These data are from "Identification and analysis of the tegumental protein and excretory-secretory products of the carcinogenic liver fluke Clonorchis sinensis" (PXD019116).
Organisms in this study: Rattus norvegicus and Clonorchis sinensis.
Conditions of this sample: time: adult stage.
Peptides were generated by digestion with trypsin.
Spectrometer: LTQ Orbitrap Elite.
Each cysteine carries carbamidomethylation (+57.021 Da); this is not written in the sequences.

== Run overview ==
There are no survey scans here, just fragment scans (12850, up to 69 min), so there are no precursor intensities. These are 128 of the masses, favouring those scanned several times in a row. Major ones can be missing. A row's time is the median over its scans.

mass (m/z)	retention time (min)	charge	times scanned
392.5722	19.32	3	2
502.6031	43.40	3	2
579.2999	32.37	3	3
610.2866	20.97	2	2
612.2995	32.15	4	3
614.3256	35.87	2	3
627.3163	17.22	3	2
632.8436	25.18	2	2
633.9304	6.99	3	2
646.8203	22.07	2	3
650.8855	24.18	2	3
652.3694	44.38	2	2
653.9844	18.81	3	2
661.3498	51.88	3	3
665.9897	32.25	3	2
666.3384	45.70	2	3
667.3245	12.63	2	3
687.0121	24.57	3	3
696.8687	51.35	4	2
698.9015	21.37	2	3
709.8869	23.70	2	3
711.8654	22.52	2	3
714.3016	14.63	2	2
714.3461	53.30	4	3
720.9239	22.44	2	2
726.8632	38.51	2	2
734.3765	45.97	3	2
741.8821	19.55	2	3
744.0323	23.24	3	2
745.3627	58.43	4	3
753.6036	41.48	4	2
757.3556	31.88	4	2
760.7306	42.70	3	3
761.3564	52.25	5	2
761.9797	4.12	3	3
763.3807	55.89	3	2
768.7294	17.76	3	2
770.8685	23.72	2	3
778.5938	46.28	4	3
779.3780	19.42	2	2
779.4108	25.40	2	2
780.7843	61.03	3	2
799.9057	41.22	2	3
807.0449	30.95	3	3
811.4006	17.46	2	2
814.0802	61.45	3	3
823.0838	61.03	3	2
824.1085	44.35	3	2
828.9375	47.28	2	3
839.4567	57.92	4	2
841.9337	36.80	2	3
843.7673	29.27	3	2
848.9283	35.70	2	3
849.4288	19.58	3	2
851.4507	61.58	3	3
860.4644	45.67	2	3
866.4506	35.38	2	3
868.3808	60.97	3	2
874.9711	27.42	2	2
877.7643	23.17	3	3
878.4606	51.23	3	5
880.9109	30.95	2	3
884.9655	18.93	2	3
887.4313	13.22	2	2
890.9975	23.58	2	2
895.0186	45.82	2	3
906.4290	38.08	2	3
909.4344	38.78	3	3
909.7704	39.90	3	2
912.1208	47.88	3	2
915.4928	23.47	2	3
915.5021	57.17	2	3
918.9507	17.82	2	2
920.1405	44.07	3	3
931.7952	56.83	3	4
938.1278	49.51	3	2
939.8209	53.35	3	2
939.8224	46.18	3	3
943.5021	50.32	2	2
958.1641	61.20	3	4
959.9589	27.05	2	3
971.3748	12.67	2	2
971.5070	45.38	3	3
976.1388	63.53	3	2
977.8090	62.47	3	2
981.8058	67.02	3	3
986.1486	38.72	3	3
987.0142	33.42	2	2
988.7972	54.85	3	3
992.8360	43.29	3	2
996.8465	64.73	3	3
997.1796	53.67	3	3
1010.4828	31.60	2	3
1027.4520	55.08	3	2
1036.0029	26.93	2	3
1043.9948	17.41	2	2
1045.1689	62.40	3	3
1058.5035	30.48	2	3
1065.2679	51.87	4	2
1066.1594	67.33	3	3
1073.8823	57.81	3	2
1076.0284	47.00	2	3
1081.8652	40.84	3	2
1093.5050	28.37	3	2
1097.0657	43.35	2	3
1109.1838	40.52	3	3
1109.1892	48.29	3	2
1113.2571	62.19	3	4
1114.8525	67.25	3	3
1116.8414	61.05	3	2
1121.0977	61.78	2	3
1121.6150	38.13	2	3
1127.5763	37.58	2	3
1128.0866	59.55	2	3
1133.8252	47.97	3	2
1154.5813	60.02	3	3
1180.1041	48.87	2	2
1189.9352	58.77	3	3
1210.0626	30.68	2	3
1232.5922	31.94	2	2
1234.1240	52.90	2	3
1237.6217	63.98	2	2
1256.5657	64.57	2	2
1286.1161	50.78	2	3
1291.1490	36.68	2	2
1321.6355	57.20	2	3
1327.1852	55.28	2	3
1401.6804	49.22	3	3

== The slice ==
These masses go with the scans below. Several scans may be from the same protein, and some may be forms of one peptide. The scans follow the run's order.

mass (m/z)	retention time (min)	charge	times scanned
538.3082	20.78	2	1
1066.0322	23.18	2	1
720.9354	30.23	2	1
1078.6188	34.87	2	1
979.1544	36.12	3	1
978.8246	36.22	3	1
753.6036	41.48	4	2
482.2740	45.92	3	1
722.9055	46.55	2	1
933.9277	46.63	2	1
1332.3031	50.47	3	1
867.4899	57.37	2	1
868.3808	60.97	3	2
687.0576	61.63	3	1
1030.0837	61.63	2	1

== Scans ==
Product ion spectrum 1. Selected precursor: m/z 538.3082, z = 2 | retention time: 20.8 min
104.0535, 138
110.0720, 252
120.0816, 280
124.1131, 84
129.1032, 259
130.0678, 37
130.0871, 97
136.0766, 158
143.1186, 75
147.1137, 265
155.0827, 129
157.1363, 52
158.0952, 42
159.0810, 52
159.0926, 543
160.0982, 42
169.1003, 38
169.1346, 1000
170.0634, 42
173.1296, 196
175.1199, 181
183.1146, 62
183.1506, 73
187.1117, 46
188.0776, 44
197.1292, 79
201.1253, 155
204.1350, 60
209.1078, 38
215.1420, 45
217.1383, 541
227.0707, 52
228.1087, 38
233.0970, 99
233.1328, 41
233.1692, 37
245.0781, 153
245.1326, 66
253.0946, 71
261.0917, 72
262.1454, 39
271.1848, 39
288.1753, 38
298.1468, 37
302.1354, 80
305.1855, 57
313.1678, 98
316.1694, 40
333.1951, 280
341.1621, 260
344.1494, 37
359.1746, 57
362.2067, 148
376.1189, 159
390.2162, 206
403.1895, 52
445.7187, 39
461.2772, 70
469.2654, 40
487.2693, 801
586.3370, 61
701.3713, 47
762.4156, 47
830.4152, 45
Candidate peptides:
#1 ISLSDVVGTGK | fairly high, 90%
Protein: Dihydrolipoamide acetyltransferase component of pyruvate dehydrogenase complex (CSKR_108176, A0A8T1LZP8)
What each peak is: 147.1137 (y1) | 204.1350 (y2) | 305.1855 (y3) | 362.2067 (y4) | 461.2772 (y5) | 762.4156 (y8) | 201.1253 (b2) | 129.1032 (y1-H2O) | 130.0871 (y1-NH3) | 187.1117 (y2-NH3) | 183.1146 (b2-H2O) | 173.1296 (a2)

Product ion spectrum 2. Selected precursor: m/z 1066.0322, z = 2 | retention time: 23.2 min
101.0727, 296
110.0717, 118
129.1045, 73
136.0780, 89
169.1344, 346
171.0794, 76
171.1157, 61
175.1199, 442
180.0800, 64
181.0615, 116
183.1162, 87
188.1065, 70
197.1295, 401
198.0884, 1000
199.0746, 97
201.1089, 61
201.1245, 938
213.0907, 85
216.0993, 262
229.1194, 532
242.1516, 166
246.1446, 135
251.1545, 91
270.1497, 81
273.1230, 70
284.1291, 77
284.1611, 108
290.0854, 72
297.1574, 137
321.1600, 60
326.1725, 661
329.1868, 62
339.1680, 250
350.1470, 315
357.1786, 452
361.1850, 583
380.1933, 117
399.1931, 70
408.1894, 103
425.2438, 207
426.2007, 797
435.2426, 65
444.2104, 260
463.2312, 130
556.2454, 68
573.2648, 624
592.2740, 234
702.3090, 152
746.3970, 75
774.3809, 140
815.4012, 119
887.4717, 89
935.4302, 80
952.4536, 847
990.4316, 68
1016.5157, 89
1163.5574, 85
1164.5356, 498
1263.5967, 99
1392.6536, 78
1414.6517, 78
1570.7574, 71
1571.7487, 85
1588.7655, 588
Candidate peptides:
#1 DLQSVPVEVPDHIEPDADR | high, 99%
Protein: Dihydrolipoamide acetyltransferase component of pyruvate dehydrogenase complex (CSKR_108176, A0A8T1LZP8)
What each peak is: 175.1199 (y1) | 361.1850 (y3) | 573.2648 (y5) | 702.3090 (y6) | 815.4012 (y7) | 952.4536 (y8) | 1164.5356 (y10) | 1263.5967 (y11) | 1392.6536 (y12) | 1588.7655 (y14) | 229.1194 (b2) | 357.1786 (b3) | 444.2104 (b4) | 273.1230 (y2-NH3) | 935.4302 (y8-NH3) | 1570.7574 (y14-H2O) | 1571.7487 (y14-NH3) | 339.1680 (b3-H2O) | 426.2007 (b4-H2O) | 201.1245 (a2) | 329.1868 (a3) | 169.1344 (internal VP-CO) | 197.1295 (internal VP) | 198.0884 (internal QS-H2O) | 216.0993 (internal QS) | 242.1516 (internal LQ) | 284.1611 (internal SVP) | 326.1725 (internal PVE) | 350.1470 (internal PDH) | 380.1933 (internal HIE) | 425.2438 (internal VPVE) | 463.2312 (internal PDHI) | 592.2740 (internal PDHIE) | 101.0727 (immonium Q) | 110.0717 (immonium H)

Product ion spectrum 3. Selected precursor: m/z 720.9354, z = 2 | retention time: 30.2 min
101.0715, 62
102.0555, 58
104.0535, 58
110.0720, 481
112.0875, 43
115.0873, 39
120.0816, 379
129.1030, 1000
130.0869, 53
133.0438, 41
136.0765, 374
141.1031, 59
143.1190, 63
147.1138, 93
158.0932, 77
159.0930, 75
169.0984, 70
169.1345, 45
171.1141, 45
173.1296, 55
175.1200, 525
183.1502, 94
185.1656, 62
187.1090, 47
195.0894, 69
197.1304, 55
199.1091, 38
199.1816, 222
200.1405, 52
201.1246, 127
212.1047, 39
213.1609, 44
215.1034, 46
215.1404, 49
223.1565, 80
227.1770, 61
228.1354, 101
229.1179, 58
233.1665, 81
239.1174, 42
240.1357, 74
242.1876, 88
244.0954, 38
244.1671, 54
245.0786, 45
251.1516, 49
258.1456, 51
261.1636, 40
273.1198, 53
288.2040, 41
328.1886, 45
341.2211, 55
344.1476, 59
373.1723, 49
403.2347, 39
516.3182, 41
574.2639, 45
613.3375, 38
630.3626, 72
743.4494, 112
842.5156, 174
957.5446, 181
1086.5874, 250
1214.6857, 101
Candidate peptides:
#1 ILKEDVLNLLDR | high, 99%
Protein: Dihydrolipoamide acetyltransferase component of pyruvate dehydrogenase complex (CSKR_108176, A0A8T1LZP8)
What each peak is: 175.1200 (y1) | 403.2347 (y3) | 516.3182 (y4) | 630.3626 (y5) | 743.4494 (y6) | 842.5156 (y7) | 957.5446 (y8) | 1086.5874 (y9) | 1214.6857 (y10) | 227.1770 (b2) | 158.0932 (y1-NH3) | 273.1198 (y2-NH3) | 613.3375 (y5-NH3) | 199.1816 (a2) | 328.1886 (internal DVL) | 341.2211 (internal LNL) | 344.1476 (internal EDV) | 373.1723 (internal KED) | 102.0555 (immonium E) | 112.0875 (immonium R-NH3)

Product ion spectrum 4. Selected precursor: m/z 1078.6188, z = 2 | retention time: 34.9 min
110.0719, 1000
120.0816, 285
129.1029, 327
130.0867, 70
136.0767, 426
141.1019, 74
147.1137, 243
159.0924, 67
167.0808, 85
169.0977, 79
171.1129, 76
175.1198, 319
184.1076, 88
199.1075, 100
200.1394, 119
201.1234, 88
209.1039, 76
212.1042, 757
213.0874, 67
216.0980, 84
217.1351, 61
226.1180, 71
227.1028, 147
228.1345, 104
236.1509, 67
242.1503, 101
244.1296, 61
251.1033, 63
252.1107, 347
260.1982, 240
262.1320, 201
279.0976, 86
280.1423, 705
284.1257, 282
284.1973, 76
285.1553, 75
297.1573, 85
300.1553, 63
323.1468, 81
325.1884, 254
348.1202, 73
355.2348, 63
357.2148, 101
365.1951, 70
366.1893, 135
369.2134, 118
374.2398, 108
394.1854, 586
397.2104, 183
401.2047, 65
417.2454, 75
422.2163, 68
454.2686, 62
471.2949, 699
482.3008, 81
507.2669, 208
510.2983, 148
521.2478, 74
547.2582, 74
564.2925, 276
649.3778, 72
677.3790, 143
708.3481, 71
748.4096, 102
Candidate peptides:
#1 AAHNIGIAIDTPEGLLVPNIK | high, 99%
Protein: Dihydrolipoamide acetyltransferase component of pyruvate dehydrogenase complex (CSKR_108176, A0A8T1LZP8)
What each peak is: 147.1137 (y1) | 260.1982 (y2) | 374.2398 (y3) | 471.2949 (y4) | 280.1423 (b3) | 394.1854 (b4) | 507.2669 (b5) | 564.2925 (b6) | 677.3790 (b7) | 748.4096 (b8) | 129.1029 (y1-H2O) | 130.0867 (y1-NH3) | 357.2148 (y3-NH3) | 454.2686 (y4-NH3) | 262.1320 (b3-H2O) | 366.1893 (a4) | 649.3778 (a7) | 171.1129 (internal IG) | 184.1076 (internal PN-CO) | 199.1075 (internal TP) | 200.1394 (internal NI-CO) | 209.1039 (internal AH) | 212.1042 (internal PN) | 227.1028 (internal PE) | 228.1345 (internal NI) | 242.1503 (internal GIA) | 252.1107 (internal HN) | 284.1257 (internal PEG) | 284.1973 (internal IGI) | 285.1553 (internal NIG) | 300.1553 (internal AID) | 323.1468 (internal AHN) | 325.1884 (internal PNI) | 355.2348 (internal IGIA) | 365.1951 (internal HNI) | 397.2104 (internal PEGL) | 401.2047 (internal AIDT) | 422.2163 (internal HNIG) | 510.2983 (internal PEGLL) | 110.0719 (immonium H)

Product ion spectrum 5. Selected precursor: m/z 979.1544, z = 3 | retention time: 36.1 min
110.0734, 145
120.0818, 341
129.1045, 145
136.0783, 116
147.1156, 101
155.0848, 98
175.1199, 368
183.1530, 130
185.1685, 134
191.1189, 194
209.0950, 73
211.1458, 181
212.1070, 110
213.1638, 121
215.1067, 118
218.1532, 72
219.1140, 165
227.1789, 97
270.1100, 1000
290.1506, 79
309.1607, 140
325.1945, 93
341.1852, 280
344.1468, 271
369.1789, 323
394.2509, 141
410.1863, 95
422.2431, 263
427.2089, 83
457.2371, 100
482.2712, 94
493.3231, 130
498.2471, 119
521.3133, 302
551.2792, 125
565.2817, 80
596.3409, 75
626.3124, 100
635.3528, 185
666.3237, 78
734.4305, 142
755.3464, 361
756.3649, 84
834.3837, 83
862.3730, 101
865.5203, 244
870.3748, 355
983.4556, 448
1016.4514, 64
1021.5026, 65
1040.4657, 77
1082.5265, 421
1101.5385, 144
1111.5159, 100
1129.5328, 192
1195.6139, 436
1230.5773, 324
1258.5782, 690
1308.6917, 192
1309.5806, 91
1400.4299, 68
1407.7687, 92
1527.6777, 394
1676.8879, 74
Candidate peptides:
#1 FAGEGDREPGLEPGDVIIVIDEQAHDR at M+1 | high, 99%
Protein: Mitochondrial protein import protein MAS5 (CSKR_105956, A0A8T1MLZ2)
What each peak is: 175.1199 (y1) | 290.1506 (y2) | 427.2089 (y3) | 498.2471 (y4) | 755.3464 (y6) | 870.3748 (y7) | 983.4556 (y8) | 1082.5265 (y9) | 1195.6139 (y10) | 1308.6917 (y11) | 1407.7687 (y12) | 219.1140 (b2) | 862.3730 (b8) | 1016.4514 (b10) | 1129.5328 (b11) | 1258.5782 (b12) | 1527.6777 (b15) | 1111.5159 (b11-H2O) | 191.1189 (a2) | 834.3837 (a8) | 1101.5385 (a11) | 1230.5773 (a12) | 227.1789 (internal II) | 270.1100 (internal PGD) | 369.1789 (internal PGDV) | 110.0734 (immonium H) | 120.0818 (immonium F)

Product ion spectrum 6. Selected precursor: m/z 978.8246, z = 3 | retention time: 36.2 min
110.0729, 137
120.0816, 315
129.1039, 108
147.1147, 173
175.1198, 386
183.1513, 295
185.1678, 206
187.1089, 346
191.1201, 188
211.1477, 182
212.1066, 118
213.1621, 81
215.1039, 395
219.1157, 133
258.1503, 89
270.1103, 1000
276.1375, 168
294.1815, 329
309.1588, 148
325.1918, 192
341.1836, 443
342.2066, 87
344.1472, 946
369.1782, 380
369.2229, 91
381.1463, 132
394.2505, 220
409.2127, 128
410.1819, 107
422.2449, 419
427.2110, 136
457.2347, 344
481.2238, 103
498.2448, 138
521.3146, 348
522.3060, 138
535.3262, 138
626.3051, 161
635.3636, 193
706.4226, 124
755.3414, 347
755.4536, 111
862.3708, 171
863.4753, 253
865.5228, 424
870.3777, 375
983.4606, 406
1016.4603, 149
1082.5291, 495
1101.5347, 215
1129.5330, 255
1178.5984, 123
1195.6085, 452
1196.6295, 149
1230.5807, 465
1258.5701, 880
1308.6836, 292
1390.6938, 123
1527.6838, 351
Candidate peptides:
#1 FAGEGDREPGLEPGDVIIVIDEQAHDR | high, 99%
Protein: Mitochondrial protein import protein MAS5 (CSKR_105956, A0A8T1MLZ2)
What each peak is: 175.1198 (y1) | 427.2110 (y3) | 498.2448 (y4) | 626.3051 (y5) | 755.3414 (y6) | 870.3777 (y7) | 983.4606 (y8) | 1082.5291 (y9) | 1195.6085 (y10) | 1308.6836 (y11) | 1101.5347 (y20(2+)) | 219.1157 (b2) | 276.1375 (b3) | 862.3708 (b8) | 1016.4603 (b10) | 1129.5330 (b11) | 1258.5701 (b12) | 1527.6838 (b15) | 410.1819 (y3-NH3) | 481.2238 (y4-NH3) | 369.1782 (y6-H2O(2+)) | 1178.5984 (y10-NH3) | 191.1201 (a2) | 1230.5807 (a12) | 185.1678 (internal VI-CO) | 187.1089 (internal DV-CO) | 213.1621 (internal VI) | 215.1039 (internal DV) | 270.1103 (internal PGD) | 457.2347 (internal VIDE) | 110.0729 (immonium H) | 120.0816 (immonium F)

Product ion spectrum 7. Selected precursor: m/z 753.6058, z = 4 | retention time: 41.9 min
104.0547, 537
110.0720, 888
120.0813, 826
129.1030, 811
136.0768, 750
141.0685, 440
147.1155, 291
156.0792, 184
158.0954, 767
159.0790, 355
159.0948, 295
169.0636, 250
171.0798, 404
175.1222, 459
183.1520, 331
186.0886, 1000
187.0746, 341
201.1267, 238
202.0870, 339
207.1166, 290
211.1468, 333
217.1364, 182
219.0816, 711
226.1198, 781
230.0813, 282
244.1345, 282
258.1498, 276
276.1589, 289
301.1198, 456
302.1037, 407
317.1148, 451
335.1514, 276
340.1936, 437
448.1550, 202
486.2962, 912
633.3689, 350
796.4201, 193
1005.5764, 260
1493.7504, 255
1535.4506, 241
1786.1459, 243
Candidate peptides: unassigned

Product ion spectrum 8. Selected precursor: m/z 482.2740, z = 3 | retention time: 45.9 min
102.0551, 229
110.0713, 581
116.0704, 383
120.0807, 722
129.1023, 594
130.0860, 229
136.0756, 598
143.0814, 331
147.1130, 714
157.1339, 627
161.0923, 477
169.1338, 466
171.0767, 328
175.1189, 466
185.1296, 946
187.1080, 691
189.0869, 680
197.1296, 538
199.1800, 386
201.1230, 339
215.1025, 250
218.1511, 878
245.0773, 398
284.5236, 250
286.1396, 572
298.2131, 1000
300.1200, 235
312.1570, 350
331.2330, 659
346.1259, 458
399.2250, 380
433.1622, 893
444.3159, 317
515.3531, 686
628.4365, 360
Candidate peptides:
#1 STEDVADVLALIAK | high, 99%
Protein: Fructose-1,6-bisphosphatase (CSKR_102723, A0A8T1LTZ9)
What each peak is: 147.1130 (y1) | 218.1511 (y2) | 331.2330 (y3) | 444.3159 (y4) | 515.3531 (y5) | 628.4365 (y6) | 189.0869 (b2) | 433.1622 (b4) | 129.1023 (y1-H2O) | 130.0860 (y1-NH3) | 201.1230 (y2-NH3) | 171.0767 (b2-H2O) | 300.1200 (b3-H2O) | 161.0923 (a2) | 286.1396 (internal DVA) | 298.2131 (internal LAL) | 346.1259 (internal TED) | 399.2250 (internal ADVL) | 102.0551 (immonium E)

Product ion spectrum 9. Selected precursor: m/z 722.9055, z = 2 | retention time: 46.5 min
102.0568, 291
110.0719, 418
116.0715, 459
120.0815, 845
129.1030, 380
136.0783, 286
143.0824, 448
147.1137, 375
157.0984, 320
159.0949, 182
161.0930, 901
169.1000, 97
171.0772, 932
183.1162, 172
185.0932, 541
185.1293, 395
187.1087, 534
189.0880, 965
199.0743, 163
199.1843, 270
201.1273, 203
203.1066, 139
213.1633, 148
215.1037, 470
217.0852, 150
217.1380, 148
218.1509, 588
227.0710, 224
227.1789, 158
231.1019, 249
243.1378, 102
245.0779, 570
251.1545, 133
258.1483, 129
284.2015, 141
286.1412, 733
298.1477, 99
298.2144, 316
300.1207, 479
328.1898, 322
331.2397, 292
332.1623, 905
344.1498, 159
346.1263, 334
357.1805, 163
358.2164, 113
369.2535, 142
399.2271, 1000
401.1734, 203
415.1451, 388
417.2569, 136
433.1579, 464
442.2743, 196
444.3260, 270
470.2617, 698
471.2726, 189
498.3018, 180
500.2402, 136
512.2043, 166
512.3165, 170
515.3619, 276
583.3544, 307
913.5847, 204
Same neutral mass as scan 8, in a different charge state. The peaks in common include scan 8's b2, b4, y1, y2, y3, y4 and y5.
Candidate peptides:
#1 STEDVADVLALIAK | high, 99%
Protein: Fructose-1,6-bisphosphatase (CSKR_102723, A0A8T1LTZ9)
What each peak is: 147.1137 (y1) | 218.1509 (y2) | 331.2397 (y3) | 444.3260 (y4) | 515.3619 (y5) | 913.5847 (y9) | 189.0880 (b2) | 433.1579 (b4) | 129.1030 (y1-H2O) | 201.1273 (y2-NH3) | 498.3018 (y10-NH3(2+)) | 171.0772 (b2-H2O) | 300.1207 (b3-H2O) | 415.1451 (b4-H2O) | 161.0930 (a2) | 284.2015 (internal VLA) | 286.1412 (internal DVA) | 298.2144 (internal LAL) | 328.1898 (internal DVL) | 344.1498 (internal EDV) | 346.1263 (internal TED) | 369.2535 (internal ALIA) | 399.2271 (internal ADVL) | 401.1734 (internal DVAD) | 102.0568 (immonium E)

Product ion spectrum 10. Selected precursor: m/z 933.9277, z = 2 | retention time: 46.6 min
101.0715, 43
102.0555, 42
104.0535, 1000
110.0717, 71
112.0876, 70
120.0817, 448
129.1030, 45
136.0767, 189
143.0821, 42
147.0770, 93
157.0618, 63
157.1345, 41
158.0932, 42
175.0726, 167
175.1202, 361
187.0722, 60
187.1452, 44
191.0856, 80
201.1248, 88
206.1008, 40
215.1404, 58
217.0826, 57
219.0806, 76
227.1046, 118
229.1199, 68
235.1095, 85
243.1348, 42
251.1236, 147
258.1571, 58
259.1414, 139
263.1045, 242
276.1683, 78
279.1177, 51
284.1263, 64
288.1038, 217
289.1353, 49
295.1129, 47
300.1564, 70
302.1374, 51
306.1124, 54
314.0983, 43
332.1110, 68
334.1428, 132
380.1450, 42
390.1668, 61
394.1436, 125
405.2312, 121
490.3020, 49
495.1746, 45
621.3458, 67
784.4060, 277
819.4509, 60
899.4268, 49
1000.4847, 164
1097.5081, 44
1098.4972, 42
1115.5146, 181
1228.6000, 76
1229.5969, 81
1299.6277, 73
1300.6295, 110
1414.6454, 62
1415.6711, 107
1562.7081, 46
Candidate peptides:
#1 SSMFDALDTDYMTLTR | high, 99%
Protein: Fructose-1,6-bisphosphatase (CSKR_102723, A0A8T1LTZ9)
What each peak is: 175.1202 (y1) | 276.1683 (y2) | 490.3020 (y4) | 621.3458 (y5) | 784.4060 (y6) | 899.4268 (y7) | 1000.4847 (y8) | 1115.5146 (y9) | 1228.6000 (y10) | 1299.6277 (y11) | 1414.6454 (y12) | 175.0726 (b2) | 306.1124 (b3) | 158.0932 (y1-NH3) | 258.1571 (y2-H2O) | 259.1414 (y2-NH3) | 1097.5081 (y9-H2O) | 1098.4972 (y9-NH3) | 157.0618 (b2-H2O) | 288.1038 (b3-H2O) | 147.0770 (a2) | 187.0722 (internal DA) | 187.1452 (internal TL-CO) | 191.0856 (internal SM-CO) | 201.1248 (internal LD-CO) | 215.1404 (internal TL) | 217.0826 (internal DT) | 219.0806 (internal SM) | 229.1199 (internal LD) | 235.1095 (internal FD-CO) | 251.1236 (internal MF-CO) | 263.1045 (internal FD) | 279.1177 (internal MF) | 295.1129 (internal YM) | 300.1564 (internal DAL) | 314.0983 (internal DTD-H2O) | 332.1110 (internal DTD) | 334.1428 (internal FDA) | 380.1450 (internal TDY) | 394.1436 (internal MFD) | 495.1746 (internal DTDY) | 104.0535 (immonium M) | 112.0876 (immonium R-NH3) | 120.0817 (immonium F) | 136.0767 (immonium Y) | 1229.5969 (y10 iso1) | 1300.6295 (y11 iso1)

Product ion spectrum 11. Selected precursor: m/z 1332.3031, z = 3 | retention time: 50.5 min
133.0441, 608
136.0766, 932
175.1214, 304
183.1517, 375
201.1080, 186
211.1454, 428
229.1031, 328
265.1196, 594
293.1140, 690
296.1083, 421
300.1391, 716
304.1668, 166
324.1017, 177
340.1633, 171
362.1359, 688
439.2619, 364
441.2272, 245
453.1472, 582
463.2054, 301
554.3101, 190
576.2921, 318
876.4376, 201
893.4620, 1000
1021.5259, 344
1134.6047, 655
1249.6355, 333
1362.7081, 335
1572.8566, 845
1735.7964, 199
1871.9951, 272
Candidate peptides:
#1 YECYPMAYLMEQAGGSASNGEIPILDIQPQNIHER | fairly high, 90%
Protein: Fructose-1,6-bisphosphatase (CSKR_102723, A0A8T1LTZ9)
What each peak is: 175.1214 (y1) | 304.1668 (y2) | 441.2272 (y3) | 554.3101 (y4) | 893.4620 (y7) | 1021.5259 (y8) | 1134.6047 (y9) | 1249.6355 (y10) | 1362.7081 (y11) | 1572.8566 (y13) | 1871.9951 (y16) | 293.1140 (b2) | 453.1472 (b3) | 876.4376 (y7-NH3) | 265.1196 (a2) | 183.1517 (internal IP-CO) | 201.1080 (internal PM-CO) | 211.1454 (internal IP) | 229.1031 (internal PM) | 296.1083 (internal CY-CO) | 300.1391 (internal PMA) | 324.1017 (internal CY) | 340.1633 (internal PQN) | 463.2054 (internal YPMA) | 576.2921 (internal PMAYL) | 133.0441 (immonium C(cam)) | 136.0766 (immonium Y)

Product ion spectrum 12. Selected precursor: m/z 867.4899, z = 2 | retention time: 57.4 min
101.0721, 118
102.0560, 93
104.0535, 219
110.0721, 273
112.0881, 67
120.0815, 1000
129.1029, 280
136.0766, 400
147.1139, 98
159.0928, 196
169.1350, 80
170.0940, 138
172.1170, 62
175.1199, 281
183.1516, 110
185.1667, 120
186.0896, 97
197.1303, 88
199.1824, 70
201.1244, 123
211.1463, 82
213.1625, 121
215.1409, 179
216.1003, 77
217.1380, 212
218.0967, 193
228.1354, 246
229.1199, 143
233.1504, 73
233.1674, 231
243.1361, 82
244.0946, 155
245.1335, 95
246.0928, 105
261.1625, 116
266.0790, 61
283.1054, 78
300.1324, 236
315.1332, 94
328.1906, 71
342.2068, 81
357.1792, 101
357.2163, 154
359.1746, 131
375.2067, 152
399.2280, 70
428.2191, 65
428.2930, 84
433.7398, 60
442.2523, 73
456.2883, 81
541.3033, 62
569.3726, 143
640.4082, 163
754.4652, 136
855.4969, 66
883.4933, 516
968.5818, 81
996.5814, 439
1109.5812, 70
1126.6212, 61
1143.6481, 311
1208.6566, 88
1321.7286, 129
Candidate peptides:
#1 KLDVLANELFINMLT | high, 99%
Protein: Fructose-1,6-bisphosphatase (CSKR_102723, A0A8T1LTZ9)
What each peak is: 233.1504 (y2) | 357.2163 (b3) | 456.2883 (b4) | 569.3726 (b5) | 640.4082 (b6) | 883.4933 (b8) | 442.2523 (b8(2+)) | 996.5814 (b9) | 1143.6481 (b10) | 102.0560 (y1-H2O) | 215.1409 (y2-H2O) | 433.7398 (b8-NH3(2+)) | 1126.6212 (b10-NH3) | 428.2930 (a4) | 855.4969 (a8) | 968.5818 (a9) | 315.1332 (internal ANE) | 328.1906 (internal LDV) | 357.1792 (internal NEL) | 375.2067 (internal FIN) | 399.2280 (internal DVLA) | 428.2191 (internal LANE) | 104.0535 (immonium M) | 120.0815 (immonium F)

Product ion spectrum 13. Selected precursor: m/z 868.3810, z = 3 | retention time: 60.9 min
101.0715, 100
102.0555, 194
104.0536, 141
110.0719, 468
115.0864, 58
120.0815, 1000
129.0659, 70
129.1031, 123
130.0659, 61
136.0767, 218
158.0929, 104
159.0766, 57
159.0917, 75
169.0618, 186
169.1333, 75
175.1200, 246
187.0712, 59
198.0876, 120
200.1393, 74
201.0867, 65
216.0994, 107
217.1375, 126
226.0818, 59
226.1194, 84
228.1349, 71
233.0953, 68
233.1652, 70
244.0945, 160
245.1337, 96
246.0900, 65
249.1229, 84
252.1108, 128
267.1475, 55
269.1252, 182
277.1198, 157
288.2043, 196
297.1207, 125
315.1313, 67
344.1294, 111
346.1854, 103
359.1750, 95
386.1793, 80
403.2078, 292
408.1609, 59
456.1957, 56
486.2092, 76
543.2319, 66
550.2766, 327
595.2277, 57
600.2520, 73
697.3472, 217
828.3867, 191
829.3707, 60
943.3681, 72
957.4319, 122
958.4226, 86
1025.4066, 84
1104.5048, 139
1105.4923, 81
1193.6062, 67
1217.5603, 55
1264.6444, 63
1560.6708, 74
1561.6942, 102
Candidate peptides:
#1 EGGAEGSGFHNPMDIFEMFFGGGGR | high, 99%
Protein: Mitochondrial protein import protein MAS5 (CSKR_105956, A0A8T1MLZ2)
What each peak is: 175.1200 (y1) | 346.1854 (y4) | 403.2078 (y5) | 550.2766 (y6) | 697.3472 (y7) | 828.3867 (y8) | 957.4319 (y9) | 1104.5048 (y10) | 187.0712 (b2) | 244.0945 (b3) | 315.1313 (b4) | 158.0929 (y1-NH3) | 386.1793 (y5-NH3) | 829.3707 (y15-NH3(2+)) | 169.0618 (b2-H2O) | 226.0818 (b3-H2O) | 297.1207 (b4-H2O) | 1025.4066 (b11-H2O) | 102.0555 (a1) | 159.0766 (a2) | 216.0994 (a3) | 101.0715 (internal GA-CO) | 129.0659 (internal GA) | 201.0867 (internal AE) | 249.1229 (internal FE-CO) | 252.1108 (internal HN) | 277.1198 (internal FE) | 344.1294 (internal PMD) | 408.1609 (internal FEM) | 104.0536 (immonium M) | 110.0719 (immonium H) | 120.0815 (immonium F)

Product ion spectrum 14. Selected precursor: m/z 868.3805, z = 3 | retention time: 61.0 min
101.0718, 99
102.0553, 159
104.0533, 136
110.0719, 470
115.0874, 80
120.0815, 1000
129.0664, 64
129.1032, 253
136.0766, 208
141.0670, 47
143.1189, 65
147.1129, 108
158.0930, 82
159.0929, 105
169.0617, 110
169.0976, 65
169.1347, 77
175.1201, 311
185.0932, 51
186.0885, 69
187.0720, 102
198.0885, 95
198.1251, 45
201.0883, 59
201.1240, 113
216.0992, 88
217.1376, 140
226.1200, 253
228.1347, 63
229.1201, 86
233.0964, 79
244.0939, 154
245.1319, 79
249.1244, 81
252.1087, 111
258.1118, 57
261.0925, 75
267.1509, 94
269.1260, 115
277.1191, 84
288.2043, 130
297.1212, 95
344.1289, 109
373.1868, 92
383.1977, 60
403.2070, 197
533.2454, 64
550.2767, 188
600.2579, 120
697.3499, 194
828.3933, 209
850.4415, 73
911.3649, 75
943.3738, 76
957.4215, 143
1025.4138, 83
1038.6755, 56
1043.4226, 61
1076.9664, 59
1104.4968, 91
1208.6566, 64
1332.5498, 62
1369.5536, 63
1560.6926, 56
Same precursor as scan 13 and at about the same time. Recurring here: that scan's b3, y1, y5, y6, y7, y8, y9 and y10.
Candidate peptides:
#1 EGGAEGSGFHNPMDIFEMFFGGGGR | fairly high, 90%
Protein: Mitochondrial protein import protein MAS5 (CSKR_105956, A0A8T1MLZ2)
What each peak is: 175.1201 (y1) | 403.2070 (y5) | 550.2767 (y6) | 697.3499 (y7) | 828.3933 (y8) | 957.4215 (y9) | 1104.4968 (y10) | 1560.6926 (y14) | 187.0720 (b2) | 244.0939 (b3) | 1043.4226 (b11) | 158.0930 (y1-NH3) | 533.2454 (y6-NH3) | 169.0617 (b2-H2O) | 297.1212 (b4-H2O) | 911.3649 (b10-H2O) | 1025.4138 (b11-H2O) | 102.0553 (a1) | 216.0992 (a3) | 101.0718 (internal GA-CO) | 129.0664 (internal GA) | 186.0885 (internal GGA) | 201.0883 (internal AE) | 201.1240 (internal DI-CO) | 229.1201 (internal DI) | 233.0964 (internal EM-CO) | 249.1244 (internal FE-CO) | 252.1087 (internal HN) | 258.1118 (internal GAE) | 261.0925 (internal EM) | 277.1191 (internal FE) | 344.1289 (internal PMD) | 104.0533 (immonium M) | 110.0719 (immonium H) | 120.0815 (immonium F)

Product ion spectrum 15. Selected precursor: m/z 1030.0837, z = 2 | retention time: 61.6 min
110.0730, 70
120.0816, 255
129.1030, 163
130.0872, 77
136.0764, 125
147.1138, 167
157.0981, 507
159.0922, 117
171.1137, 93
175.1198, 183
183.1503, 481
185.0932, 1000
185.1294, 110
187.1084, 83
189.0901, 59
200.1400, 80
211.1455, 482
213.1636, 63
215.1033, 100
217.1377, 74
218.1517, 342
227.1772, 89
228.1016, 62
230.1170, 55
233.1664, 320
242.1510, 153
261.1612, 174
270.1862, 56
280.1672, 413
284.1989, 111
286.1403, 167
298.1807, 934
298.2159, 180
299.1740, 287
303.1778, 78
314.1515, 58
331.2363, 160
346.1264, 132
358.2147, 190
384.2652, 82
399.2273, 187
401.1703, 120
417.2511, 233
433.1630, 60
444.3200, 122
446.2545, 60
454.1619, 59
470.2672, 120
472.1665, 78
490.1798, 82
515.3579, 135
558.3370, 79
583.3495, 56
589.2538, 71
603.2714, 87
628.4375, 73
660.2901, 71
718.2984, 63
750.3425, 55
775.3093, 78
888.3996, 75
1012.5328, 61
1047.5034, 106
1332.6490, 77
Relative to scan 8, this peptide measures about 614.35 Da heavier. Shared peaks include that scan's y1, y2, y3, y4, y5 and y6. Moved by the same mass: that scan's b4 to 1047.5034 (b10 here).
Candidate peptides:
#1 SPIFLGSTEDVADVLALIAK | high, 99%
Protein: Fructose-1,6-bisphosphatase (CSKR_102723, A0A8T1LTZ9)
What each peak is: 147.1138 (y1) | 218.1517 (y2) | 331.2363 (y3) | 444.3200 (y4) | 515.3579 (y5) | 628.4375 (y6) | 185.0932 (b2) | 298.1807 (b3) | 558.3370 (b5) | 1047.5034 (b10) | 1332.6490 (b13) | 129.1030 (y1-H2O) | 130.0872 (y1-NH3) | 200.1400 (y2-H2O) | 280.1672 (b3-H2O) | 157.0981 (a2) | 270.1862 (a3) | 171.1137 (internal LG) | 183.1503 (internal PI-CO) | 185.1294 (internal LA) | 187.1084 (internal DV-CO) | 189.0901 (internal ST) | 211.1455 (internal PI) | 215.1033 (internal DV) | 227.1772 (internal LI) | 233.1664 (internal IF-CO) | 261.1612 (internal IF) | 284.1989 (internal VLA) | 286.1403 (internal DVA) | 298.2159 (internal LAL) | 346.1264 (internal TED) | 358.2147 (internal PIF) | 399.2273 (internal ADVL) | 401.1703 (internal DVAD) | 433.1630 (internal STED) | 120.0816 (immonium F)

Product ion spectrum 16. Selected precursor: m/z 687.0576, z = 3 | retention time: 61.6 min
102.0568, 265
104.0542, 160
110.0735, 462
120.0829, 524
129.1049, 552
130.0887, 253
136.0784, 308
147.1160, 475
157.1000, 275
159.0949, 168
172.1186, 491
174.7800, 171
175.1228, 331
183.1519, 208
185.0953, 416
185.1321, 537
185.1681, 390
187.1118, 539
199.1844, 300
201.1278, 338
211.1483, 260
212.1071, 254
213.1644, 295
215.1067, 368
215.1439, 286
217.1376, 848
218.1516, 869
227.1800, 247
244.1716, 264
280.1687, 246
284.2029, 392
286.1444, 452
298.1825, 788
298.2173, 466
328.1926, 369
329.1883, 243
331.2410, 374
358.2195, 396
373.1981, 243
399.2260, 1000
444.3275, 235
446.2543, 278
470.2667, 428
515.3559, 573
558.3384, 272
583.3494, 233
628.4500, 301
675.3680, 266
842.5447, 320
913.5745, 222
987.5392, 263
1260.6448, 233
Same neutral mass as scan 15, at another charge and at about the same time. The peaks in common include scan 15's b3, b5, y1, y2, y3, y4, y5 and y6.
Candidate peptides:
#1 SPIFLGSTEDVADVLALIAK | fairly high, 90%
Protein: Fructose-1,6-bisphosphatase (CSKR_102723, A0A8T1LTZ9)
What each peak is: 147.1160 (y1) | 218.1516 (y2) | 331.2410 (y3) | 444.3275 (y4) | 515.3559 (y5) | 628.4500 (y6) | 842.5447 (y8) | 913.5745 (y9) | 185.0953 (b2) | 298.1825 (b3) | 558.3384 (b5) | 129.1049 (y1-H2O) | 130.0887 (y1-NH3) | 201.1278 (y2-NH3) | 280.1687 (b3-H2O) | 157.1000 (a2) | 284.2029 (internal VLA) | 286.1444 (internal DVA) | 298.2173 (internal LAL) | 328.1926 (internal DVL) | 358.2195 (internal PIF) | 399.2260 (internal ADVL) | 102.0568 (immonium E) | 120.0829 (immonium F)

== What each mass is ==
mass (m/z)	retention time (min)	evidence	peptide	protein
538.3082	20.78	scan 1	ISLSDVVGTGK	Dihydrolipoamide acetyltransferase component of pyruvate dehydrogenase complex (A0A8T1LZP8)
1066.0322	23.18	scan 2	DLQSVPVEVPDHIEPDADR	Dihydrolipoamide acetyltransferase component of pyruvate dehydrogenase complex (A0A8T1LZP8)
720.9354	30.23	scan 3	ILKEDVLNLLDR	Dihydrolipoamide acetyltransferase component of pyruvate dehydrogenase complex (A0A8T1LZP8)
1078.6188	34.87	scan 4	AAHNIGIAIDTPEGLLVPNIK	Dihydrolipoamide acetyltransferase component of pyruvate dehydrogenase complex (A0A8T1LZP8)
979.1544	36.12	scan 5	FAGEGDREPGLEPGDVIIVIDEQAHDR at M+1	Mitochondrial protein import protein MAS5 (A0A8T1MLZ2)
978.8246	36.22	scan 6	FAGEGDREPGLEPGDVIIVIDEQAHDR	Mitochondrial protein import protein MAS5 (A0A8T1MLZ2)
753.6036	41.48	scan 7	no label	-
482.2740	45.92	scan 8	STEDVADVLALIAK	Fructose-1,6-bisphosphatase (A0A8T1LTZ9)
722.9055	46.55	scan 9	STEDVADVLALIAK	Fructose-1,6-bisphosphatase (A0A8T1LTZ9)
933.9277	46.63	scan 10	SSMFDALDTDYMTLTR	Fructose-1,6-bisphosphatase (A0A8T1LTZ9)
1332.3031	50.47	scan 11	YECYPMAYLMEQAGGSASNGEIPILDIQPQNIHER	Fructose-1,6-bisphosphatase (A0A8T1LTZ9)
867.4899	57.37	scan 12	KLDVLANELFINMLT	Fructose-1,6-bisphosphatase (A0A8T1LTZ9)
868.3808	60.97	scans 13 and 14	EGGAEGSGFHNPMDIFEMFFGGGGR	Mitochondrial protein import protein MAS5 (A0A8T1MLZ2)
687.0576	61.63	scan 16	SPIFLGSTEDVADVLALIAK	Fructose-1,6-bisphosphatase (A0A8T1LTZ9)
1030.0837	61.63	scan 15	SPIFLGSTEDVADVLALIAK	Fructose-1,6-bisphosphatase (A0A8T1LTZ9)

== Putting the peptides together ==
- Scans 1, 2, 3 and 4: 4 peptides of Dihydrolipoamide acetyltransferase component of pyruvate dehydrogenase complex (CSKR_108176, A0A8T1LZP8). These scans cover residues 143-161, 179-189, 193-204 and 323-343 of its 465 residues.
- Scans 5, 6, 13 and 14: 2 peptides of Mitochondrial protein import protein MAS5 (CSKR_105956, A0A8T1MLZ2). These scans cover residues 74-98 and 225-251 of its 403 residues.
- Scans 8, 9, 10, 11, 12, 15 and 16: 5 peptides of Fructose-1,6-bisphosphatase (CSKR_102723, A0A8T1LTZ9). These scans cover residues 8-23, 81-95 and 289-343 of its 346 residues.